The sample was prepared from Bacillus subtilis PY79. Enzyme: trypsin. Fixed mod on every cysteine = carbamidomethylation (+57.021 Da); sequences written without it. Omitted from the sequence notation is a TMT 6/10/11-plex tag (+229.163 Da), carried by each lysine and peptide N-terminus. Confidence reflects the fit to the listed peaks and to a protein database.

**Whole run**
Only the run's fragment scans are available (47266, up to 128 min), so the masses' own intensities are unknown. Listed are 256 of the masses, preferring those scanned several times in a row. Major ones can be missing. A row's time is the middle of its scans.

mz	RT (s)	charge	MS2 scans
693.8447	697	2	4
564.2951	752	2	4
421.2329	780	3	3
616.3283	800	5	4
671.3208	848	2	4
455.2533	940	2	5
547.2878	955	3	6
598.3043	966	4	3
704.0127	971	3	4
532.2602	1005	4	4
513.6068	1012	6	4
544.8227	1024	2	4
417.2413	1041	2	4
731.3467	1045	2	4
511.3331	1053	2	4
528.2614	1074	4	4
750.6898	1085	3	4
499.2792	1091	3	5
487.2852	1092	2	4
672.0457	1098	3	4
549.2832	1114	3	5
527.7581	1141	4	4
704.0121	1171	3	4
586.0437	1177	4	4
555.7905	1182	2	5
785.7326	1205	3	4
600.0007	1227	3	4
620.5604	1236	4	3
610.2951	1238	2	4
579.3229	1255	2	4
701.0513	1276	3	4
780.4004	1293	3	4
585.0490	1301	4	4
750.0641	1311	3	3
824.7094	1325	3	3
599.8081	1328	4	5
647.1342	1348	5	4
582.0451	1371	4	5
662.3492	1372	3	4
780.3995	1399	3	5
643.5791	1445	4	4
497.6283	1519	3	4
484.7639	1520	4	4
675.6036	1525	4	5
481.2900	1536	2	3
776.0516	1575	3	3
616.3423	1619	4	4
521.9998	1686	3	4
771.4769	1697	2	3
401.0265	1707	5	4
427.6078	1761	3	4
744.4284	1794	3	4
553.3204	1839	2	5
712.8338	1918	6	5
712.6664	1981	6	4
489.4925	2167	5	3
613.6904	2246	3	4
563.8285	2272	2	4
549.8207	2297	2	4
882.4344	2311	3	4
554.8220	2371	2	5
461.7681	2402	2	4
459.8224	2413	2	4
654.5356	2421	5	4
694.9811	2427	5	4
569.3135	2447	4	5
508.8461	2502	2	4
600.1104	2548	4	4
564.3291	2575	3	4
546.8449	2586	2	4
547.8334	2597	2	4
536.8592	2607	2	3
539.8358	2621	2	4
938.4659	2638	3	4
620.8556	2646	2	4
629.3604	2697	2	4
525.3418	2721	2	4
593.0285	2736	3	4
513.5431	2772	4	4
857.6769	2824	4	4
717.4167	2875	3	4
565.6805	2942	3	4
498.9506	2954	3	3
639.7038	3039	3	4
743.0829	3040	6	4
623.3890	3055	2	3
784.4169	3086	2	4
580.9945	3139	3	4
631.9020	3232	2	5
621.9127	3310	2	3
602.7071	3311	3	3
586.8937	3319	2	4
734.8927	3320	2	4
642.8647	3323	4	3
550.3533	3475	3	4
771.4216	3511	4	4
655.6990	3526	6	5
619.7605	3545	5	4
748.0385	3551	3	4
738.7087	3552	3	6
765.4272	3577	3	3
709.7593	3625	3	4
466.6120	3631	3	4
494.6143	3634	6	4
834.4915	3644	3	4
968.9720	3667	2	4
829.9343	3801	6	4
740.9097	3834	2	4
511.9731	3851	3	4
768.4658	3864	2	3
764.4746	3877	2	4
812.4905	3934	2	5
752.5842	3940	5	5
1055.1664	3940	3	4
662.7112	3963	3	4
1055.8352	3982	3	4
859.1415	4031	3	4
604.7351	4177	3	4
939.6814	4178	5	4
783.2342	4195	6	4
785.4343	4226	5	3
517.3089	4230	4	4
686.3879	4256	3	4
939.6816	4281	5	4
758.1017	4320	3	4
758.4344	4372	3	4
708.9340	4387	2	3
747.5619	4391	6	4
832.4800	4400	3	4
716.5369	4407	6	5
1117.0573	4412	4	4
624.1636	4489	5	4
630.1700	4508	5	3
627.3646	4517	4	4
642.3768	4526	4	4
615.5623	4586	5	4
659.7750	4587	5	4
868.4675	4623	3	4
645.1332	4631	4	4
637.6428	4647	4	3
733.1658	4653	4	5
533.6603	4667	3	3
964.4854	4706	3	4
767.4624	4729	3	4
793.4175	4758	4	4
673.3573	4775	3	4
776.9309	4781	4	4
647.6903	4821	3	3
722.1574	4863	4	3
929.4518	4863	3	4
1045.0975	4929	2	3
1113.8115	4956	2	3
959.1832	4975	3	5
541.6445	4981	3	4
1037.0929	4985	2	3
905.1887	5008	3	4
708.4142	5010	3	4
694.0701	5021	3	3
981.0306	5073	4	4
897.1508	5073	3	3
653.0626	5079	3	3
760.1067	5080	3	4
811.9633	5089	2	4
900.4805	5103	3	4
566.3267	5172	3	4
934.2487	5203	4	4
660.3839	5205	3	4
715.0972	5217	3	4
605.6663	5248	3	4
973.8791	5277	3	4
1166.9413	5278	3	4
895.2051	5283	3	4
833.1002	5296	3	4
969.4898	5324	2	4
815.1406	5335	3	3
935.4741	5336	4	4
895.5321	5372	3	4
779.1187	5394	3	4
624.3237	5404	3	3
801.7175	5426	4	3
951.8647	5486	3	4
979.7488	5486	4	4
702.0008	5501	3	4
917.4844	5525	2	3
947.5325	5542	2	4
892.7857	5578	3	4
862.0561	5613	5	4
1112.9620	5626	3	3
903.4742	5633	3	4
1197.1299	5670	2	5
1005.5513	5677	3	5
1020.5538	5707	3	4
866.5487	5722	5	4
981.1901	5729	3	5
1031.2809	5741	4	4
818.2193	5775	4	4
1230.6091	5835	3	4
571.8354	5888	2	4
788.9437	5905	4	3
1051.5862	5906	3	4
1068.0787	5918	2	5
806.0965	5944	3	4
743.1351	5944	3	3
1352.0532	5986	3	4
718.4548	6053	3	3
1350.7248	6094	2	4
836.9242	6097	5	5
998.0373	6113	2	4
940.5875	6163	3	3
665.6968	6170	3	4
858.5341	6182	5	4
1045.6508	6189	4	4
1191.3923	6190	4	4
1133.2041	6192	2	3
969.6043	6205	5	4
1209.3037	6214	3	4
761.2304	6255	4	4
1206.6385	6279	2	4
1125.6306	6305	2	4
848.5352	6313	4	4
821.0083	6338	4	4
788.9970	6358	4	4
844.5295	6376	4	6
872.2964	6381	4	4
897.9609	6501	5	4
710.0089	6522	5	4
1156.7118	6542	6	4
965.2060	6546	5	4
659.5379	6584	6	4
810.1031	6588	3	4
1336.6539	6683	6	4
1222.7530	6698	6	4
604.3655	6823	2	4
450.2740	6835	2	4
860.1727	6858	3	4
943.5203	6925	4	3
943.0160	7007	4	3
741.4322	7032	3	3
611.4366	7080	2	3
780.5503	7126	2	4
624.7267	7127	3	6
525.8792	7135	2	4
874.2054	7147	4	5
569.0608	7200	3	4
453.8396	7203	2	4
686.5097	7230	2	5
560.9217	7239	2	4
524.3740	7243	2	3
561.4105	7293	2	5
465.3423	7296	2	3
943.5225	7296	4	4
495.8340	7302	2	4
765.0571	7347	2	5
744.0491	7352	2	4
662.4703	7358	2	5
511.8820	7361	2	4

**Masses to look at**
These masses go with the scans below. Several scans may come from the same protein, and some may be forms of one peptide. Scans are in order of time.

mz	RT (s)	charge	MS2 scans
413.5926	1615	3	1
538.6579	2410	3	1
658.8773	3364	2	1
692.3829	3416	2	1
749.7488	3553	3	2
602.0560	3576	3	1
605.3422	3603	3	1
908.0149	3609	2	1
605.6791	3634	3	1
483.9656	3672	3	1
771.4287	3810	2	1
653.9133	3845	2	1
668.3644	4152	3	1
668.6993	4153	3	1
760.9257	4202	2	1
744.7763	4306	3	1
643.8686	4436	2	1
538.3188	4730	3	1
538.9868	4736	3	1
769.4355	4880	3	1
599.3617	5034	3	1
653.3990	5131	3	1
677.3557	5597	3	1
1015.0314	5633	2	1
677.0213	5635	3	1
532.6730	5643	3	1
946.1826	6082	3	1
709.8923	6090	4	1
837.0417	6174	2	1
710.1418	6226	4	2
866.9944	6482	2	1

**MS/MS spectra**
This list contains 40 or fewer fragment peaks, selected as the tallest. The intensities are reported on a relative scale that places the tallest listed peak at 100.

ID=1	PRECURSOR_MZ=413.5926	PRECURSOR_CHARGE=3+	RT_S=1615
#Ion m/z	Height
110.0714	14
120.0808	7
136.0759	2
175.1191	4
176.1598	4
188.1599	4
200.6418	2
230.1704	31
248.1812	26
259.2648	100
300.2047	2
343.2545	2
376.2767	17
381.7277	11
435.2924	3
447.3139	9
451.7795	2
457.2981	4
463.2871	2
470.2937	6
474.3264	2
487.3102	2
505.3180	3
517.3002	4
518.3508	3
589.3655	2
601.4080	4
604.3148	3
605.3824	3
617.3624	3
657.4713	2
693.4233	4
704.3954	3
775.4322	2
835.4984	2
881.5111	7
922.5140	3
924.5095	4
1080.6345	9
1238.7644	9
Best hit: RTFSAAK, very high, 99%
Peaks accounted for: 120.0808 (F immonium); 230.1704 (intact tag); 376.2767 (y1); 447.3139 (y2); 470.2937 (b2-NH3); 518.3508 (y3); 605.3824 (y4); 617.3624 (b3-NH3); 704.3954 (b4-NH3); 775.4322 (b5-NH3); 1238.7644 (precursor)

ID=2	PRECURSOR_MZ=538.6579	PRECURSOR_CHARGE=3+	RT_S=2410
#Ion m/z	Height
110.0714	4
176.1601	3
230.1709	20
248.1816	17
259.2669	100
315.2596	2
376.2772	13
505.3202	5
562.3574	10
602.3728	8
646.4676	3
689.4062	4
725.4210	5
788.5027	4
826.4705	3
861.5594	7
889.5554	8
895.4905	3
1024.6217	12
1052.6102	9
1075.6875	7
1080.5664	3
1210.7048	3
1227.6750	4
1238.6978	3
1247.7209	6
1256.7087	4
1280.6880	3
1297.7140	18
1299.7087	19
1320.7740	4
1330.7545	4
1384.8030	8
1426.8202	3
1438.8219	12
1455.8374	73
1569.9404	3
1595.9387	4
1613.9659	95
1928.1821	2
Best hit: SKNTYWK, high, 90%
Peaks accounted for: 230.1709 (intact tag); 376.2772 (y1); 562.3574 (y2); 646.4676 (a2); 725.4210 (y3); 788.5027 (b3); 826.4705 (y4); 861.5594 (a4); 889.5554 (b4); 1024.6217 (a5); 1052.6102 (b5); 1210.7048 (a6); 1238.6978 (b6); 1613.9659 (precursor)

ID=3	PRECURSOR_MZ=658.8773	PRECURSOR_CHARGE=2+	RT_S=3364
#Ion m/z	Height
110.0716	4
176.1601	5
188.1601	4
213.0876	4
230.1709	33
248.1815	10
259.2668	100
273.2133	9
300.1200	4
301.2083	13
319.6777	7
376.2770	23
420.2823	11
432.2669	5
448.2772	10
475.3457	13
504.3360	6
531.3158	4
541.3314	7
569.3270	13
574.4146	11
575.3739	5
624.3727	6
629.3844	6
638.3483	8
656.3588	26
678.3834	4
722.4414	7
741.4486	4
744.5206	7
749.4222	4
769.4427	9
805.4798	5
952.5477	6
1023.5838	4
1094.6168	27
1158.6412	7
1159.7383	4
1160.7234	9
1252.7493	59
Best hit: AFM[+15.9949]FAGAK, very high, 99%
Peaks accounted for: 230.1709 (intact tag); 273.2133 (a1); 301.2083 (b1); 376.2770 (y1); 420.2823 (a2); 448.2772 (b2); 504.3360 (y3); 531.3158 (b3-CH4SO); 575.3739 (y4); 678.3834 (b4-CH4SO); 722.4414 (y5); 749.4222 (b5-CH4SO); 805.4798 (y6-CH4SO); 952.5477 (y7-CH4SO)

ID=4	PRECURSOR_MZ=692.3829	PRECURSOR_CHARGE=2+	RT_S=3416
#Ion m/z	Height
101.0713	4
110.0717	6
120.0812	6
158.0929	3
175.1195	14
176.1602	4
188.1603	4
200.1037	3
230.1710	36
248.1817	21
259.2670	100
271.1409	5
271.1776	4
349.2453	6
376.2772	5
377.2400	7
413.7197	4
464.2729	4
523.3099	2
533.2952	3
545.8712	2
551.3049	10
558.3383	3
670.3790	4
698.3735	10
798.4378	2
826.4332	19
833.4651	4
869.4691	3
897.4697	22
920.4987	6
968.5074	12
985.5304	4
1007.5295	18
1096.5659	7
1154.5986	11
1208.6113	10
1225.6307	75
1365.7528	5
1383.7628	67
Best hit: FSSFQAAQIR, very high, 99%
Peaks accounted for: 101.0713 (Q immonium); 120.0812 (F immonium); 158.0929 (y1-NH3); 175.1195 (y1); 230.1710 (intact tag); 271.1409 (int QAA); 271.1776 (y2-NH3); 349.2453 (a1); 377.2400 (b1); 464.2729 (b2); 523.3099 (a3); 533.2952 (b3-H2O); 551.3049 (b3); 558.3383 (y5); 670.3790 (a4); 698.3735 (b4); 798.4378 (a5); 826.4332 (b5); 833.4651 (y7); 869.4691 (a6); 897.4697 (b6); 920.4987 (y8); 968.5074 (b7); 1007.5295 (y9); 1096.5659 (b8); 1383.7628 (precursor)

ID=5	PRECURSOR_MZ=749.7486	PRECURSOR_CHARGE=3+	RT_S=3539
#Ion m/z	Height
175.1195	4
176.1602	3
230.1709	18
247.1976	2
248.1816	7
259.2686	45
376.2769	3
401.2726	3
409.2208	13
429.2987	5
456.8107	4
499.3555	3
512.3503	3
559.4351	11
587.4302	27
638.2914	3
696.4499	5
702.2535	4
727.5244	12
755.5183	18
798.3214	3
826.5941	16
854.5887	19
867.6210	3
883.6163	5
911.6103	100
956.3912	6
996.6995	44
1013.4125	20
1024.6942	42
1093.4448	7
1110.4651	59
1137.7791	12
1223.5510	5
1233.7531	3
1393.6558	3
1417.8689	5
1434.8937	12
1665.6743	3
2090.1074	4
Best hit: KPAVGILPGGTCNDFSR, very high, 99%
Peaks accounted for: 175.1195 (y1); 230.1709 (intact tag); 409.2208 (y3); 559.4351 (a1); 587.4302 (b1); 638.2914 (y5); 727.5244 (a3); 755.5183 (b3); 798.3214 (y6); 826.5941 (a4); 854.5887 (b4); 883.6163 (a5); 911.6103 (b5); 956.3912 (y8); 996.6995 (a6); 1013.4125 (y9); 1024.6942 (b6); 1093.4448 (y10-NH3); 1110.4651 (y10); 1137.7791 (b7); 1223.5510 (y11); 1393.6558 (y13)

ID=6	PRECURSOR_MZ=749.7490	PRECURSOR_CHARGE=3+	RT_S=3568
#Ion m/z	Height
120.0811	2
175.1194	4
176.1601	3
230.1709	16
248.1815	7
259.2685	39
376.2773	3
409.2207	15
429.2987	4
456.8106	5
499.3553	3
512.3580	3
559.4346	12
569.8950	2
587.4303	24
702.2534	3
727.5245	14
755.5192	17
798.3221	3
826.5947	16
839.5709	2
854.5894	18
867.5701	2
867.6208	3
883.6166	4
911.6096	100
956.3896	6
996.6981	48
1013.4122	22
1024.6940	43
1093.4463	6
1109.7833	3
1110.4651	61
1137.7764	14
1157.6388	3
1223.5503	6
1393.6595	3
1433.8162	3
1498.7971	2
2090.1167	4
The same precursor as scan 5 and at about the same time. Recurring here: scan 5's y1, y3, y6, y8, y9, y10, y11 and y13.
Best hit: KPAVGILPGGTCNDFSR, very high, 99%
Peaks accounted for: 120.0811 (F immonium); 175.1194 (y1); 230.1709 (intact tag); 409.2207 (y3); 559.4346 (a1); 587.4303 (b1); 727.5245 (a3); 755.5192 (b3); 798.3221 (y6); 826.5947 (a4); 854.5894 (b4); 883.6166 (a5); 911.6096 (b5); 956.3896 (y8); 996.6981 (a6); 1013.4122 (y9); 1024.6940 (b6); 1093.4463 (y10-NH3); 1109.7833 (a7); 1110.4651 (y10); 1137.7764 (b7); 1223.5503 (y11); 1393.6595 (y13)

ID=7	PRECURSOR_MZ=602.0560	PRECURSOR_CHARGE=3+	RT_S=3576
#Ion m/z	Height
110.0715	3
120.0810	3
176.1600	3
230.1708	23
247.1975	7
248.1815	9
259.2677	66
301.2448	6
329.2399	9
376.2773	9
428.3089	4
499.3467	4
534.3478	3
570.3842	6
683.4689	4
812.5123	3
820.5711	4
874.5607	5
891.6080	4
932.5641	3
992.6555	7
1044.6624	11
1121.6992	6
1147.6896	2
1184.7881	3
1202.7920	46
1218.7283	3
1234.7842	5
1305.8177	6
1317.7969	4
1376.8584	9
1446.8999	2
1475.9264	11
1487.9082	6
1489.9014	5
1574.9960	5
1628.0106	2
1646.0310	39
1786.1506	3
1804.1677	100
Best hit: VVAAIETASKK, very high, 99%
Peaks accounted for: 230.1708 (intact tag); 301.2448 (a1); 329.2399 (b1); 376.2773 (y1); 428.3089 (b2); 499.3467 (b3); 570.3842 (b4); 683.4689 (b5); 812.5123 (b6); 820.5711 (y3); 891.6080 (y4); 992.6555 (y5); 1121.6992 (y6); 1234.7842 (y7); 1305.8177 (y8); 1376.8584 (y9); 1475.9264 (y10); 1804.1677 (precursor)

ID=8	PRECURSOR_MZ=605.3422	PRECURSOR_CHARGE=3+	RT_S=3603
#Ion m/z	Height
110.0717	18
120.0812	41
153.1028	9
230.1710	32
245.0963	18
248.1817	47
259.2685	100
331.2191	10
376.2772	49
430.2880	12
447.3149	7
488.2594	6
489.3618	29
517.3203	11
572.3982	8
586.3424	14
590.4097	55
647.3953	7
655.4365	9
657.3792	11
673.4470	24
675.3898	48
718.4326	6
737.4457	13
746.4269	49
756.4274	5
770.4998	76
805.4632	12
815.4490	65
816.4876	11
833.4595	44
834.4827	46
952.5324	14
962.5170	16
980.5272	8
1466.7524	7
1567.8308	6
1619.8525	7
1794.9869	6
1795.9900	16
Best hit: TVSSAASFPM[+15.9949]TLK, very high, 99%
Peaks accounted for: 120.0812 (F immonium); 230.1710 (intact tag); 245.0963 (int PM[+15.9949]); 331.2191 (b1); 376.2772 (y1); 430.2880 (b2); 489.3618 (y2); 517.3203 (b3); 572.3982 (y3-H2O); 586.3424 (b4-H2O); 590.4097 (y3); 647.3953 (a5); 657.3792 (b5-H2O); 673.4470 (y4-CH4SO); 675.3898 (b5); 718.4326 (a6); 737.4457 (y4); 746.4269 (b6); 770.4998 (y5-CH4SO); 805.4632 (a7); 815.4490 (b7-H2O); 816.4876 (y5-H2O); 833.4595 (b7); 952.5324 (a8); 962.5170 (b8-H2O); 980.5272 (b8)

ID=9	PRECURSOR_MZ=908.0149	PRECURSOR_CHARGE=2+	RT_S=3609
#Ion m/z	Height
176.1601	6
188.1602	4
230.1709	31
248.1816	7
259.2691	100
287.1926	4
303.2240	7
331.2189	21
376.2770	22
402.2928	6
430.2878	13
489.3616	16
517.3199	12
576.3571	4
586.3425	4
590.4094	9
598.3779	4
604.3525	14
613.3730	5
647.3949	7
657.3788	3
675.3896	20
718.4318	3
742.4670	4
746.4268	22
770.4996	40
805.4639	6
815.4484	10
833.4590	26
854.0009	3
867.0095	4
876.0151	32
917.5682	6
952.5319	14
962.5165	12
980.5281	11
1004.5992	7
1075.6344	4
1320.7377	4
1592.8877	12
Best hit: TVSSAASFPM[+15.9949]TLK picked at isotope +1, high, 95%
Peaks accounted for: 230.1709 (intact tag); 303.2240 (a1); 331.2189 (b1); 376.2770 (y1); 402.2928 (a2); 430.2878 (b2); 489.3616 (y2); 517.3199 (b3); 576.3571 (a4); 586.3425 (b4-H2O); 590.4094 (y3); 604.3525 (b4); 647.3949 (a5); 657.3788 (b5-H2O); 675.3896 (b5); 718.4318 (a6); 746.4268 (b6); 770.4996 (y5-CH4SO); 805.4639 (a7); 815.4484 (b7-H2O); 833.4590 (b7); 917.5682 (y6-CH4SO); 952.5319 (a8); 962.5165 (b8-H2O); 980.5281 (b8); 1004.5992 (y7-CH4SO); 1075.6344 (y8-CH4SO); 1320.7377 (y11-CH4SO)

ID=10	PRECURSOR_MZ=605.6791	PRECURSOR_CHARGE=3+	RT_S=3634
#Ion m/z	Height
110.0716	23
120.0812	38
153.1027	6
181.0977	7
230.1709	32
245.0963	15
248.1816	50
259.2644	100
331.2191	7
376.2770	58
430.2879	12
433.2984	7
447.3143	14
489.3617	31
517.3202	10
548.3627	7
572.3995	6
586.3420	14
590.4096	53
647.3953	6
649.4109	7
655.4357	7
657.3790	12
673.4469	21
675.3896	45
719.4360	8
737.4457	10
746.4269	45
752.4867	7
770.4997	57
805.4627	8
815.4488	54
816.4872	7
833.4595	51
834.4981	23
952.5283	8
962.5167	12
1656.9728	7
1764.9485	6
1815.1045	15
Best hit: TVSSAASFPM[+15.9949]TLK picked at isotope +1, very high, 99%
Peaks accounted for: 120.0812 (F immonium); 230.1709 (intact tag); 245.0963 (int PM[+15.9949]); 331.2191 (b1); 376.2770 (y1); 430.2879 (b2); 489.3617 (y2); 517.3202 (b3); 572.3995 (y3-H2O); 586.3420 (b4-H2O); 590.4096 (y3); 647.3953 (a5); 657.3790 (b5-H2O); 673.4469 (y4-CH4SO); 675.3896 (b5); 719.4360 (y4-H2O); 737.4457 (y4); 746.4269 (b6); 770.4997 (y5-CH4SO); 805.4627 (a7); 815.4488 (b7-H2O); 816.4872 (y5-H2O); 833.4595 (b7); 834.4981 (y5); 962.5167 (b8-H2O)

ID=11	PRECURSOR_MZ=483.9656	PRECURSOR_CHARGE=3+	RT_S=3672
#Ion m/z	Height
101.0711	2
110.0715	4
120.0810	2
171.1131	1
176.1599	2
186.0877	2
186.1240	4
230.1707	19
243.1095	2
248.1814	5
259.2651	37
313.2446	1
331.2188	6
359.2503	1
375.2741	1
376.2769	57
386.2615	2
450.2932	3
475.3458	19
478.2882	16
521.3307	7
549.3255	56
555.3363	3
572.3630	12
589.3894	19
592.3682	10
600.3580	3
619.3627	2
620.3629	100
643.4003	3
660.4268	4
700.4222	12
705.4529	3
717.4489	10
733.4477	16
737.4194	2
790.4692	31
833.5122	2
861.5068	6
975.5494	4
Best hit: TFAALGANVK, very high, 99%
Peaks accounted for: 120.0810 (F immonium); 171.1131 (int LG); 186.0877 (int AN); 230.1707 (intact tag); 243.1095 (int GAN); 331.2188 (b1); 359.2503 (y1-NH3); 376.2769 (y1); 450.2932 (a2); 475.3458 (y2); 478.2882 (b2); 521.3307 (a3); 549.3255 (b3); 572.3630 (y3-NH3); 589.3894 (y3); 592.3682 (a4); 620.3629 (b4); 643.4003 (y4-NH3); 660.4268 (y4); 700.4222 (y5-NH3); 705.4529 (a5); 717.4489 (y5); 733.4477 (b5); 790.4692 (b6); 833.5122 (a7); 861.5068 (b7); 975.5494 (b8)

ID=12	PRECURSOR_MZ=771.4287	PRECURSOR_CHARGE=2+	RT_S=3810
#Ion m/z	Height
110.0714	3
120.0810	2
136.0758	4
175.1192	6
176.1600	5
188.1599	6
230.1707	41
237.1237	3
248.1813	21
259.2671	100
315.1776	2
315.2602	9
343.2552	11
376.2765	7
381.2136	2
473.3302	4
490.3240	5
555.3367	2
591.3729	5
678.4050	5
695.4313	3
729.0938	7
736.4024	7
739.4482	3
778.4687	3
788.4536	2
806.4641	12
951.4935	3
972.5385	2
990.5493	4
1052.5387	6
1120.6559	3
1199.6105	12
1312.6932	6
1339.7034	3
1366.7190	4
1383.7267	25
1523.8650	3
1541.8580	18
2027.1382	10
Best hit: LFTSQPSITYR, very high, 99%
Peaks accounted for: 120.0810 (F immonium); 136.0758 (Y immonium); 175.1192 (y1); 230.1707 (intact tag); 315.2602 (a1); 343.2552 (b1); 490.3240 (b2); 591.3729 (b3); 678.4050 (b4); 736.4024 (y6); 778.4687 (a5); 788.4536 (b5-H2O); 806.4641 (b5); 951.4935 (y8); 972.5385 (b7-H2O); 990.5493 (b7); 1052.5387 (y9); 1199.6105 (y10); 1541.8580 (precursor)

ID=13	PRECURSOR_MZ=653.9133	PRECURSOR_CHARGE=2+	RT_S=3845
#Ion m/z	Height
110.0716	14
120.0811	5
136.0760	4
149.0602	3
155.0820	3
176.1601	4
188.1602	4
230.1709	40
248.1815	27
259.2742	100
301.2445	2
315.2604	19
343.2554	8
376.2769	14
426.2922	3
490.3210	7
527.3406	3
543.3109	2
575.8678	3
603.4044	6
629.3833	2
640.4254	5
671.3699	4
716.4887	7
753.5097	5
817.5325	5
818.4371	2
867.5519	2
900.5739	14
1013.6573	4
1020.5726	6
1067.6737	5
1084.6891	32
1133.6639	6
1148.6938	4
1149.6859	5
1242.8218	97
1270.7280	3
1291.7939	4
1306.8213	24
Best hit: IM[+15.9949]TLLNK, high, 90%
Peaks accounted for: 230.1709 (intact tag); 315.2604 (a1); 343.2554 (b1); 376.2769 (y1); 426.2922 (b2-CH4SO); 490.3210 (y2); 527.3406 (b3-CH4SO); 603.4044 (y3); 640.4254 (b4-CH4SO); 716.4887 (y4); 753.5097 (b5-CH4SO); 817.5325 (y5); 867.5519 (b6-CH4SO); 900.5739 (y6-CH4SO); 1306.8213 (precursor)

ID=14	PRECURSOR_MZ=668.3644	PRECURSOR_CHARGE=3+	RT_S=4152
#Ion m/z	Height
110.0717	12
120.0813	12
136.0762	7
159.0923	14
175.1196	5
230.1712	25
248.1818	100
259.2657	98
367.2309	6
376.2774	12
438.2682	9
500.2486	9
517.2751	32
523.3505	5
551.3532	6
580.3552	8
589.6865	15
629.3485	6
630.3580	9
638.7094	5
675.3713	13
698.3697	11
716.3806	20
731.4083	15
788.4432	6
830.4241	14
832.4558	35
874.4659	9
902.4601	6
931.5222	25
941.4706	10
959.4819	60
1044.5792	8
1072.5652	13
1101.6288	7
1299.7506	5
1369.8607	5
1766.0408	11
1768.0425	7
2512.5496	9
Best hit: SGPGTSWGIVTTIPSGTR, very high, 99%
Peaks accounted for: 159.0923 (W immonium); 175.1196 (y1); 230.1712 (intact tag); 500.2486 (y5-NH3); 517.2751 (y5); 629.3485 (b5); 630.3580 (y6); 698.3697 (b6-H2O); 716.3806 (b6); 731.4083 (y7); 832.4558 (y8); 874.4659 (a7); 902.4601 (b7); 931.5222 (y9); 941.4706 (b8-H2O); 959.4819 (b8); 1072.5652 (b9); 1101.6288 (y11)

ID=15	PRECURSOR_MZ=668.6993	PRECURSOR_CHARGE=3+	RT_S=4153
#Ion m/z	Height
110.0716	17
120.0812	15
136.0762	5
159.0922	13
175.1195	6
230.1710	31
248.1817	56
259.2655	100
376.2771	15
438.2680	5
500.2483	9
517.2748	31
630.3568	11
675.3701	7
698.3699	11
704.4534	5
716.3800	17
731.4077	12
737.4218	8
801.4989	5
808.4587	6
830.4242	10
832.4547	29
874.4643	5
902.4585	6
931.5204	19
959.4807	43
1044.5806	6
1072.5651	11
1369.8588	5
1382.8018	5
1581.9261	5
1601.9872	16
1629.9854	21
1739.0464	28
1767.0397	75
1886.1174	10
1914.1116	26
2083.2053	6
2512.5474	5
Best hit: SGPGTSWGIVTTIPSGTR picked at isotope +1, very high, 99%
Peaks accounted for: 159.0922 (W immonium); 175.1195 (y1); 230.1710 (intact tag); 500.2483 (y5-NH3); 517.2748 (y5); 630.3568 (y6); 698.3699 (b6-H2O); 716.3800 (b6); 731.4077 (y7); 832.4547 (y8); 874.4643 (a7); 902.4585 (b7); 931.5204 (y9); 959.4807 (b8); 1072.5651 (b9)

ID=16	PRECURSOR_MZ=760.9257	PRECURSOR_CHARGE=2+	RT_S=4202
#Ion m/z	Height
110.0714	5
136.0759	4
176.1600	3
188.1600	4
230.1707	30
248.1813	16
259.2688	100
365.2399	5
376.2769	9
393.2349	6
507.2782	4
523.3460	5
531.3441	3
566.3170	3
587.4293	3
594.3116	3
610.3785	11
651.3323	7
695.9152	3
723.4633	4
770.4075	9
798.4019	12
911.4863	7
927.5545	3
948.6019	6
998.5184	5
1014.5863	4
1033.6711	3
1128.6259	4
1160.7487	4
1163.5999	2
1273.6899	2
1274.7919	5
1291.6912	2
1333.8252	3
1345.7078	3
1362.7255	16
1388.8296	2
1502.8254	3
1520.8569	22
Best hit: YNSGFISFK, very high, 99%
Peaks accounted for: 136.0759 (Y immonium); 230.1707 (intact tag); 365.2399 (a1); 376.2769 (y1); 393.2349 (b1); 507.2782 (b2); 523.3460 (y2); 566.3170 (a3); 594.3116 (b3); 610.3785 (y3); 651.3323 (b4); 723.4633 (y4); 770.4075 (a5); 798.4019 (b5); 911.4863 (b6); 927.5545 (y6); 998.5184 (b7); 1014.5863 (y7); 1128.6259 (y8); 1520.8569 (precursor)

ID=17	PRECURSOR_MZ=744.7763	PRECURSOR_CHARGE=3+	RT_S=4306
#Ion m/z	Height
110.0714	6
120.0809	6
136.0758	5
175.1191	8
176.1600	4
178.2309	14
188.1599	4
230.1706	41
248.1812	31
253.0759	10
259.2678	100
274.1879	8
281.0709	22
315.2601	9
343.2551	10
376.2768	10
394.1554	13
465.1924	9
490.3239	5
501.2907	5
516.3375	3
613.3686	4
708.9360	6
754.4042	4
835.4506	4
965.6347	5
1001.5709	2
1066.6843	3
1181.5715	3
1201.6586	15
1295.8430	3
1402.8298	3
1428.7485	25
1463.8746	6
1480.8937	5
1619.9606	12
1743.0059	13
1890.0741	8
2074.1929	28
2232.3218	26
Best hit: KHLQTLFETLGEK picked at isotope +1, very low, 35%; anything else, moderate, 65%
Peaks accounted for: 110.0714 (H immonium); 120.0809 (F immonium); 230.1706 (intact tag); 376.2768 (y1); 965.6347 (b4); 1066.6843 (b5)

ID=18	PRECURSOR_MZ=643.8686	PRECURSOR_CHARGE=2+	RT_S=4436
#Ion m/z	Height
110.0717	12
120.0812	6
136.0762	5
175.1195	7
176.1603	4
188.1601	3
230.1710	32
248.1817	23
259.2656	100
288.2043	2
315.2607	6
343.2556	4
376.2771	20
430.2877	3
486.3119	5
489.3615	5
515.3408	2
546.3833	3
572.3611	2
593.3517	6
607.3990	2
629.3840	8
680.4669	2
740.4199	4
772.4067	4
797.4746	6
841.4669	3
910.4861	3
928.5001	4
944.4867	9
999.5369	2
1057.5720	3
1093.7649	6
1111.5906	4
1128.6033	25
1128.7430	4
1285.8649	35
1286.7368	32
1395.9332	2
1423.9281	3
Best hit: ISYFTSALR, very high, 99%
Peaks accounted for: 120.0812 (F immonium); 136.0762 (Y immonium); 175.1195 (y1); 230.1710 (intact tag); 288.2043 (y2); 315.2607 (a1); 343.2556 (b1); 430.2877 (b2); 593.3517 (b3); 740.4199 (b4); 841.4669 (b5); 910.4861 (b6-H2O); 928.5001 (b6); 944.4867 (y8); 999.5369 (b7); 1286.7368 (precursor)

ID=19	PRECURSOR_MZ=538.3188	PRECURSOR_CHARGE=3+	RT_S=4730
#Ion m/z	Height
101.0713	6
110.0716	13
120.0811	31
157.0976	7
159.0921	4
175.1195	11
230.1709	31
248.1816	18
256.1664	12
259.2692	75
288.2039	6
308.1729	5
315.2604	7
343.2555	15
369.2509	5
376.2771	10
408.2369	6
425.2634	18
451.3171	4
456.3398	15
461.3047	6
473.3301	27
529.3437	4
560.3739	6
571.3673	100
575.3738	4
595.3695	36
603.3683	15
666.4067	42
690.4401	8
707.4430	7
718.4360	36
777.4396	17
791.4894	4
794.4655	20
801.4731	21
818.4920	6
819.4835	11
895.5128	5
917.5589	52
Best hit: LIDFTQAGLHLR, very high, 99%
Peaks accounted for: 101.0713 (Q immonium); 110.0716 (H immonium); 120.0811 (F immonium); 175.1195 (y1); 230.1709 (intact tag); 288.2039 (y2); 308.1729 (int GLH); 315.2604 (a1); 343.2555 (b1); 408.2369 (y3-NH3); 425.2634 (y3); 456.3398 (b2); 571.3673 (b3); 595.3695 (y5); 666.4067 (y6); 690.4401 (a4); 718.4360 (b4); 777.4396 (y7-NH3); 791.4894 (a5); 794.4655 (y7); 801.4731 (b5-H2O); 819.4835 (b5); 895.5128 (y8)

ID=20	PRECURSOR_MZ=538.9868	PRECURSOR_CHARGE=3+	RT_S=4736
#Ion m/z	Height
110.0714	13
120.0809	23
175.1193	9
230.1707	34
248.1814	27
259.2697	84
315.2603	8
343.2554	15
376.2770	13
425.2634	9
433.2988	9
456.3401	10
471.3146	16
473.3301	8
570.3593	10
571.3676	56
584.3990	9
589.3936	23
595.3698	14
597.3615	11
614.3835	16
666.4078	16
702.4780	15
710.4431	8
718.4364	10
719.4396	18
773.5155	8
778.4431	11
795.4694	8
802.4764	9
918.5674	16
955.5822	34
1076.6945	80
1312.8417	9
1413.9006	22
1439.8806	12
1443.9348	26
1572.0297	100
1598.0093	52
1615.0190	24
Best hit: LIDFTQAGLHLR picked at isotope +2, very high, 99%
Peaks accounted for: 110.0714 (H immonium); 120.0809 (F immonium); 175.1193 (y1); 230.1707 (intact tag); 315.2603 (a1); 343.2554 (b1); 425.2634 (y3); 456.3401 (b2); 571.3676 (b3); 595.3698 (y5); 666.4078 (y6); 718.4364 (b4); 719.4396 (b4 isotope)

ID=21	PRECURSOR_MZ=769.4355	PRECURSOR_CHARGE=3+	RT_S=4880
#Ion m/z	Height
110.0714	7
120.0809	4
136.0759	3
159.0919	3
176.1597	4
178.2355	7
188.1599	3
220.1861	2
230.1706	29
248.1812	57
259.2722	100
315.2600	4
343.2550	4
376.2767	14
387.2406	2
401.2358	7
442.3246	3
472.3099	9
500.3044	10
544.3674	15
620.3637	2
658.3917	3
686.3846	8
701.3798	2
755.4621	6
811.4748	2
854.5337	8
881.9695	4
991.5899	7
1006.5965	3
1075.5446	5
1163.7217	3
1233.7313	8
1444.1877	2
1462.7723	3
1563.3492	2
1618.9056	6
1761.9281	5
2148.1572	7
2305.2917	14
Best hit: GNVWPWGDKFDPAK picked at isotope +2, moderate, 80%; anything else, very low, 20%
Peaks accounted for: 120.0809 (F immonium); 159.0919 (W immonium); 230.1706 (intact tag); 376.2767 (y1); 401.2358 (b2); 472.3099 (a3); 500.3044 (b3); 544.3674 (y3); 620.3637 (int DKF); 658.3917 (a4); 686.3846 (b4); 1163.7217 (y6); 1618.9056 (y10)

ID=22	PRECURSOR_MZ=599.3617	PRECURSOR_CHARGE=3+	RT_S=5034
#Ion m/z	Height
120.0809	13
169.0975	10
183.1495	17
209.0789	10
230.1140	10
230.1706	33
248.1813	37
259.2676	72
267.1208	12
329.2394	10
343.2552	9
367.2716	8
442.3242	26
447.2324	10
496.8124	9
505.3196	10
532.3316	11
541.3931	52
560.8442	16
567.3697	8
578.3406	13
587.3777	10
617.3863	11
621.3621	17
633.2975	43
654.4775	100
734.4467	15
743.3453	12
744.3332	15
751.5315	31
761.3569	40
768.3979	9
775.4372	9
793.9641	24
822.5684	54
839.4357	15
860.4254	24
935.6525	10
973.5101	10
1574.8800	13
Best hit: VIVLPALVQGENASR picked at isotope +1, very high, 99%
Peaks accounted for: 169.0975 (int PA); 230.1706 (intact tag); 329.2394 (b1); 442.3242 (b2); 447.2324 (y4); 541.3931 (b3); 633.2975 (y6); 654.4775 (b4); 743.3453 (y7-H2O); 744.3332 (y7-NH3); 751.5315 (b5); 761.3569 (y7); 822.5684 (b6); 860.4254 (y8); 935.6525 (b7); 973.5101 (y9)

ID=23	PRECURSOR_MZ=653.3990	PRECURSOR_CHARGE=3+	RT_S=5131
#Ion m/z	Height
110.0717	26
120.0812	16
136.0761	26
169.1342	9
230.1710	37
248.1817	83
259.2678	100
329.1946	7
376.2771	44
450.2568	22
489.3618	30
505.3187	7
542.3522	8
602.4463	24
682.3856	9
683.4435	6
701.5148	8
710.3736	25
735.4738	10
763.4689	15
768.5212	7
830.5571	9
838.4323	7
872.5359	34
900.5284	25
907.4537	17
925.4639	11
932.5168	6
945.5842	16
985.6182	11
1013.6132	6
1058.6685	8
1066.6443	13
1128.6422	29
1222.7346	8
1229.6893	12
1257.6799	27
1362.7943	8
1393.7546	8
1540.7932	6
Best hit: PVLSHHLDEVIIK, very high, 99%
Peaks accounted for: 110.0717 (H immonium); 230.1710 (intact tag); 376.2771 (y1); 489.3618 (y2); 602.4463 (y3); 701.5148 (y4); 735.4738 (a5); 763.4689 (b5); 830.5571 (y5); 872.5359 (a6); 900.5284 (b6); 945.5842 (y6); 985.6182 (a7); 1013.6132 (b7); 1058.6685 (y7); 1128.6422 (b8); 1229.6893 (a9); 1257.6799 (b9)

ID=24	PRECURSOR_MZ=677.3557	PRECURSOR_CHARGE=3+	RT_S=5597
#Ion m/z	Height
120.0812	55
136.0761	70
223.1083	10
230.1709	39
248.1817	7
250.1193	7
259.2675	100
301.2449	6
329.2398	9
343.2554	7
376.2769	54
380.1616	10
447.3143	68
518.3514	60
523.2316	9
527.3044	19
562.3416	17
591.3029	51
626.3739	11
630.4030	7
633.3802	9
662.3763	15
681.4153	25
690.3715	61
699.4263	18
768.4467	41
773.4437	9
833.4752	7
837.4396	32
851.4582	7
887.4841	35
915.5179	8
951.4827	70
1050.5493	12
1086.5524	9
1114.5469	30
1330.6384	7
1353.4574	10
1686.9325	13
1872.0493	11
Best hit: VM[+15.9949]DVFNYFSYAAK picked at isotope +1, very high, 99%
Peaks accounted for: 120.0812 (F immonium); 136.0761 (Y immonium); 230.1709 (intact tag); 301.2449 (a1); 329.2398 (b1); 376.2769 (y1); 447.3143 (y2); 518.3514 (y3); 527.3044 (b3-CH4SO); 591.3029 (b3); 626.3739 (b4-CH4SO); 662.3763 (a4); 681.4153 (y4); 690.3715 (b4); 768.4467 (y5); 773.4437 (b5-CH4SO); 837.4396 (b5); 887.4841 (b6-CH4SO); 915.5179 (y6); 951.4827 (b6); 1050.5493 (b7-CH4SO); 1086.5524 (a7); 1114.5469 (b7); 1330.6384 (b9-H2O)

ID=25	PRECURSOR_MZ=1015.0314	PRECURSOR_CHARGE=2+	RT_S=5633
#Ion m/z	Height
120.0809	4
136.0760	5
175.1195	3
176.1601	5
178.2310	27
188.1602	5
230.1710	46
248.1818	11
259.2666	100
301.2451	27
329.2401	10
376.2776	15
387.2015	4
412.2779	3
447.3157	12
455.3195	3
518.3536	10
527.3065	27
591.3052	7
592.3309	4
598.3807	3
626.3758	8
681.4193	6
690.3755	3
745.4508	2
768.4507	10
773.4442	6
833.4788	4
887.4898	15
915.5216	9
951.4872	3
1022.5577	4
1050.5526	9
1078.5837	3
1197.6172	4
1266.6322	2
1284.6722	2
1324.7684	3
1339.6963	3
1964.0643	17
Best hit: VM[+15.9949]DVFNYFSYAAK, very high, 99%
Peaks accounted for: 120.0809 (F immonium); 136.0760 (Y immonium); 230.1710 (intact tag); 301.2451 (a1); 329.2401 (b1); 376.2776 (y1); 412.2779 (b2-CH4SO); 447.3157 (y2); 518.3536 (y3); 527.3065 (b3-CH4SO); 591.3052 (b3); 626.3758 (b4-CH4SO); 681.4193 (y4); 690.3755 (b4); 768.4507 (y5); 773.4442 (b5-CH4SO); 887.4898 (b6-CH4SO); 915.5216 (y6); 951.4872 (b6); 1050.5526 (b7-CH4SO); 1078.5837 (y7); 1197.6172 (b8-CH4SO); 1339.6963 (y9)

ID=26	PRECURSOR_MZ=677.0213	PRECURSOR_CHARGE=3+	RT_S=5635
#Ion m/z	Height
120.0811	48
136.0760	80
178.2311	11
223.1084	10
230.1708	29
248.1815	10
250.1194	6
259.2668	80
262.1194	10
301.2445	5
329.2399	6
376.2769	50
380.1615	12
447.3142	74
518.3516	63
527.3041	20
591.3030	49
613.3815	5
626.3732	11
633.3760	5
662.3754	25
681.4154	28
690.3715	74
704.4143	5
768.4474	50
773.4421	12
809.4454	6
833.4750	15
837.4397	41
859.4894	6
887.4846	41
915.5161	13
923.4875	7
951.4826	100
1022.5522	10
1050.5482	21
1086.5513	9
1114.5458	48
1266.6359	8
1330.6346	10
The same neutral mass as scan 25, in a different charge state and at about the same time. Shared peaks include scan 25's b4, b6, y1, y2, y3, y4, y5 and y6.
Best hit: VM[+15.9949]DVFNYFSYAAK, very high, 99%
Peaks accounted for: 120.0811 (F immonium); 136.0760 (Y immonium); 230.1708 (intact tag); 262.1194 (int FN); 301.2445 (a1); 329.2399 (b1); 376.2769 (y1); 447.3142 (y2); 518.3516 (y3); 527.3041 (b3-CH4SO); 591.3030 (b3); 626.3732 (b4-CH4SO); 662.3754 (a4); 681.4154 (y4); 690.3715 (b4); 768.4474 (y5); 773.4421 (b5-CH4SO); 809.4454 (a5); 837.4397 (b5); 887.4846 (b6-CH4SO); 915.5161 (y6); 923.4875 (a6); 951.4826 (b6); 1050.5482 (b7-CH4SO); 1086.5513 (a7); 1114.5458 (b7); 1330.6346 (b9-H2O)

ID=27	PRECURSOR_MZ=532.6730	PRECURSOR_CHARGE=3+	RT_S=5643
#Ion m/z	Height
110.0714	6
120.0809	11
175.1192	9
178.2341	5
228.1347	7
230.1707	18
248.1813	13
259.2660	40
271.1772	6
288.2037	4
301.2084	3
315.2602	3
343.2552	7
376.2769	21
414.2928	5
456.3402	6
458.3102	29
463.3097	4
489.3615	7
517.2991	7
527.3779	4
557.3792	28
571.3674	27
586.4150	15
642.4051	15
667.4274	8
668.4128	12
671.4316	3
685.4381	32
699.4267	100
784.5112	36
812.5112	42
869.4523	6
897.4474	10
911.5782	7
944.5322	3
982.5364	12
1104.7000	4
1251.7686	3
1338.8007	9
Best hit: LLDAGIVQVGILR, very high, 99%
Peaks accounted for: 175.1192 (y1); 228.1347 (int VQ); 230.1707 (intact tag); 271.1772 (y2-NH3); 288.2037 (y2); 315.2602 (a1); 343.2552 (b1); 456.3402 (b2); 458.3102 (y4); 557.3792 (y5); 571.3674 (b3); 642.4051 (b4); 668.4128 (y6-NH3); 671.4316 (a5); 685.4381 (y6); 699.4267 (b5); 784.5112 (y7); 812.5112 (b6); 911.5782 (b7)

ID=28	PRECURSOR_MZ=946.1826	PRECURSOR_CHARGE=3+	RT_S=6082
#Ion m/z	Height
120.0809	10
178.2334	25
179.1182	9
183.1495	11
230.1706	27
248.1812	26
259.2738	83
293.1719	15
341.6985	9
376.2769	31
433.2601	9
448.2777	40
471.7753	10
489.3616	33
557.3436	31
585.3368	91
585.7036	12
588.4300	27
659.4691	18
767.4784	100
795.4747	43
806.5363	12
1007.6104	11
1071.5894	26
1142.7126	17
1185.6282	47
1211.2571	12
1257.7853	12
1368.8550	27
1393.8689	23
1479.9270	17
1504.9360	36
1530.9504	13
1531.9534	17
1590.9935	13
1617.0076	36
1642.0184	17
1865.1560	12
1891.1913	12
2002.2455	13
Best hit: AFHPIFENVPFN[+0.9840]SVNSFAVLK, moderate, 75%; AFHPIFENVPFNSVNSFAVLK picked at isotope +1, very low, 10%; anything else, very low, 15%
The extra dalton could be deamidation or an isotope peak.
Fragments explained for the first candidate: 120.0809 (F immonium); 230.1706 (intact tag); 293.1719 (b3^2); 341.6985 (b4^2); 376.2769 (y1); 448.2777 (b2); 471.7753 (b6^2); 489.3616 (y2); 557.3436 (a3); 585.3368 (b3); 588.4300 (y3); 659.4691 (y4); 767.4784 (a5); 795.4747 (b5); 806.5363 (y5); 1007.6104 (y7); 1071.5894 (b7); 1185.6282 (b8)

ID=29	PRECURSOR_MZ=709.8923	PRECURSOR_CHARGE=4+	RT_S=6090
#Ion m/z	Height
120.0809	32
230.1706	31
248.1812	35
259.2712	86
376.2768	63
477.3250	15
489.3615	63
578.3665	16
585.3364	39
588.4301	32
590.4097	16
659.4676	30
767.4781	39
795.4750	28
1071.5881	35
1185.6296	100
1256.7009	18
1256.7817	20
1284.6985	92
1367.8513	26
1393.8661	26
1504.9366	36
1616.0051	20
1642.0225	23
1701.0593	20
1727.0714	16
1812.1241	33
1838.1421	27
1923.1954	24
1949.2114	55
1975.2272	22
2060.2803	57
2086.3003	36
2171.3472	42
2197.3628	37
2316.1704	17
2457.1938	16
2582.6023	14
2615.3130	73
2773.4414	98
Best hit: AFHPIFENVPFN[+0.9840]SVNSFAVLK, low, 40%; AFHPIFENVPFNSVN[+0.9840]SFAVLK, very low, 35%; AFHPIFENVPFNSVNSFAVLK picked at isotope +1, very low, 15%
The extra dalton could be deamidation or an isotope peak.
Fragments explained for the first candidate: 120.0809 (F immonium); 230.1706 (intact tag); 376.2768 (y1); 489.3615 (y2); 585.3364 (b3); 588.4301 (y3); 659.4676 (y4); 767.4781 (a5); 795.4750 (b5); 1071.5881 (b7); 1185.6296 (b8); 1256.7009 (a9); 1284.6985 (b9)

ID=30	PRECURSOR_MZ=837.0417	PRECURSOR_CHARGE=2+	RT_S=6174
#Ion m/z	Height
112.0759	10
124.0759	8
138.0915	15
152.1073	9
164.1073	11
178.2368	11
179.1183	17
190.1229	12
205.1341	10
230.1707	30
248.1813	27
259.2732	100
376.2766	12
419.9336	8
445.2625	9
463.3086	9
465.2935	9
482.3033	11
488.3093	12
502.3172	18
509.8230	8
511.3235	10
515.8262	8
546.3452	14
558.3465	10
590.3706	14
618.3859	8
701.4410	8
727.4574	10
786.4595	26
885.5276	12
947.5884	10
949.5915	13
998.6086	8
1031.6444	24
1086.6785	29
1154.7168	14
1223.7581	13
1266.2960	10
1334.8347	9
Best hit: NTILDVLLVSK, high, 90%
Peaks accounted for: 230.1707 (intact tag); 376.2766 (y1); 445.2625 (b2); 463.3086 (y2); 558.3465 (b3); 786.4595 (b5); 885.5276 (b6); 998.6086 (b7)

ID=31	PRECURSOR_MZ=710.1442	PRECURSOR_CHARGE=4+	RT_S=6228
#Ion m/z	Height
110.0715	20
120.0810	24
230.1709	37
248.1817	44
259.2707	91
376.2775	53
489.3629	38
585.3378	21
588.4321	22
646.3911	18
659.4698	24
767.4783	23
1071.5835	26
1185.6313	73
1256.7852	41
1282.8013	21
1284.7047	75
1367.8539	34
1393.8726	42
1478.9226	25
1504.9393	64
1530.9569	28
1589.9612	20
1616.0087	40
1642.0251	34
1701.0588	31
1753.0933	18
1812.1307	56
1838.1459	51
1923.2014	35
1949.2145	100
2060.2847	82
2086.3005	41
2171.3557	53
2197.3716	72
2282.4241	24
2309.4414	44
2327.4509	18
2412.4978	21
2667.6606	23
Best hit: AFHPIFENVPFNSVNSFAVLK picked at isotope +2, low, 40%; AFHPIFENVPFN[+0.9840]SVNSFAVLK picked at isotope +1, very low, 25%; AFHPIFENVPFNSVN[+0.9840]SFAVLK picked at isotope +1, very low, 20%
The extra dalton could be deamidation or an isotope peak.
Fragments explained for the first candidate: 110.0715 (H immonium); 120.0810 (F immonium); 230.1709 (intact tag); 376.2775 (y1); 489.3629 (y2); 585.3378 (b3); 588.4321 (y3); 659.4698 (y4); 1071.5835 (b7); 1185.6313 (b8); 1284.7047 (b9)

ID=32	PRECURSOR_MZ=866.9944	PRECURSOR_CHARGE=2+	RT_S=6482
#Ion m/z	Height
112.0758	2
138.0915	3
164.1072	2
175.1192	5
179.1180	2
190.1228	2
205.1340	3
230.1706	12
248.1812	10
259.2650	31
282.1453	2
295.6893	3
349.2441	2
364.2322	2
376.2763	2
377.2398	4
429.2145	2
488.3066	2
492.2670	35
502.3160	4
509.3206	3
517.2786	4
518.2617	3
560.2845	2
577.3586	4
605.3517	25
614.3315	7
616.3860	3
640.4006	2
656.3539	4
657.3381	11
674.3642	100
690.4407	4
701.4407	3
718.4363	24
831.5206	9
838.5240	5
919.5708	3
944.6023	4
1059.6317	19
Best hit: FDLIILDPPSFAR, very high, 99%
Peaks accounted for: 175.1192 (y1); 230.1706 (intact tag); 282.1453 (int PPS); 349.2441 (a1); 377.2398 (b1); 429.2145 (int PPSF); 492.2670 (b2); 560.2845 (y5-NH3); 577.3586 (a3); 605.3517 (b3); 656.3539 (y6-H2O); 657.3381 (y6-NH3); 674.3642 (y6); 690.4407 (a4); 718.4363 (b4); 831.5206 (b5); 944.6023 (b6); 1059.6317 (b7)

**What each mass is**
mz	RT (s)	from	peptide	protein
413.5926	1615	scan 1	RTFSAAK	ywbD
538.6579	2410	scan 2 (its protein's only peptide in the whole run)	SKNTYWK	ytnP (rests on one peptide)
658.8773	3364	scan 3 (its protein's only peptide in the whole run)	AFM[+15.9949]FAGAK	ypgQ (rests on one peptide)
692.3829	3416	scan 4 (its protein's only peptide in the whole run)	FSSFQAAQIR	yycE (rests on one peptide)
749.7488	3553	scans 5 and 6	KPAVGILPGGTCNDFSR	bmrU
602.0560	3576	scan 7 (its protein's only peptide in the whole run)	VVAAIETASKK	hutP (rests on one peptide)
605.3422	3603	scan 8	TVSSAASFPM[+15.9949]TLK	bmrU
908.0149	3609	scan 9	TVSSAASFPM[+15.9949]TLK picked at isotope +1	bmrU
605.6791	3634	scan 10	TVSSAASFPM[+15.9949]TLK picked at isotope +1	bmrU
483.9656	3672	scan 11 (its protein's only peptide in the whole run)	TFAALGANVK	dpaA (rests on one peptide)
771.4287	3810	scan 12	LFTSQPSITYR	yraN
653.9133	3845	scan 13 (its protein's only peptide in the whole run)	IM[+15.9949]TLLNK	yfmG (rests on one peptide)
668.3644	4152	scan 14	SGPGTSWGIVTTIPSGTR	yraI
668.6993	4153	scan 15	SGPGTSWGIVTTIPSGTR picked at isotope +1	yraI
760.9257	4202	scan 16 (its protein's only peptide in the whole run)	YNSGFISFK	yfnF (rests on one peptide)
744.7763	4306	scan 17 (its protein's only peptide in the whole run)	KHLQTLFETLGEK picked at isotope +1 (only a guess)	pbpE, if the peptide is right (rests on one peptide)
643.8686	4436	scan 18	ISYFTSALR	bmrU
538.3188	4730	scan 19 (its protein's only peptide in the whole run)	LIDFTQAGLHLR	yhjG (rests on one peptide)
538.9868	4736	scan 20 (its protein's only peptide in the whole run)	LIDFTQAGLHLR picked at isotope +2	yhjG (rests on one peptide)
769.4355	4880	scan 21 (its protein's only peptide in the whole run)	GNVWPWGDKFDPAK picked at isotope +2 (uncertain)	yfmG, if the peptide is right (rests on one peptide)
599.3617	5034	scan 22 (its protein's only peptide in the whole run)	VIVLPALVQGENASR picked at isotope +1	xseA (rests on one peptide)
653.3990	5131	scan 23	PVLSHHLDEVIIK	bmrU
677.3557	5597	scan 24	VM[+15.9949]DVFNYFSYAAK picked at isotope +1	ywbD
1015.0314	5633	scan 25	VM[+15.9949]DVFNYFSYAAK	ywbD
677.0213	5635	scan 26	VM[+15.9949]DVFNYFSYAAK	ywbD
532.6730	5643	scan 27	LLDAGIVQVGILR	yraN
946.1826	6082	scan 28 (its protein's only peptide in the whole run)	AFHPIFENVPFN[+0.9840]SVNSFAVLK (uncertain)	yfmG (rests on one peptide)
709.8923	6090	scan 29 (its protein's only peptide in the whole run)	AFHPIFENVPFN[+0.9840]SVNSFAVLK (uncertain)	yfmG (rests on one peptide)
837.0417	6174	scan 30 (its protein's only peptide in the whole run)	NTILDVLLVSK	comP (rests on one peptide)
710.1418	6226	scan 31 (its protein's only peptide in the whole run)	AFHPIFENVPFNSVNSFAVLK picked at isotope +2 (uncertain)	yfmG (rests on one peptide)
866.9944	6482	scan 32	FDLIILDPPSFAR	ywbD

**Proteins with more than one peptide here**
- Scans 1, 24, 25, 26 and 32: 3 peptides of Putative ribosomal RNA large subunit methyltransferase YwbD (ywbD, P39587). These scans cover residues 277-289, 294-306 and 310-316 of its 396 residues.
- Scans 5, 6, 8, 9, 10, 18 and 23: 4 peptides of Putative lipid kinase BmrU (bmrU, P39074). These scans cover residues 28-40, 84-100 and 160-181 of its 297 residues.
- Scans 12 and 27: 2 peptides of Uncharacterized HTH-type transcriptional regulator YraN (yraN, O07906). These scans cover residues 25-35 and 135-147 of its 289 residues.
- Scans 13, 28, 29 and 31: 2 peptides of Uncharacterized protein YfmG (yfmG, O34722). These scans cover residues 45-51 and 412-432 of its 487 residues. Scan 21 may belong here too.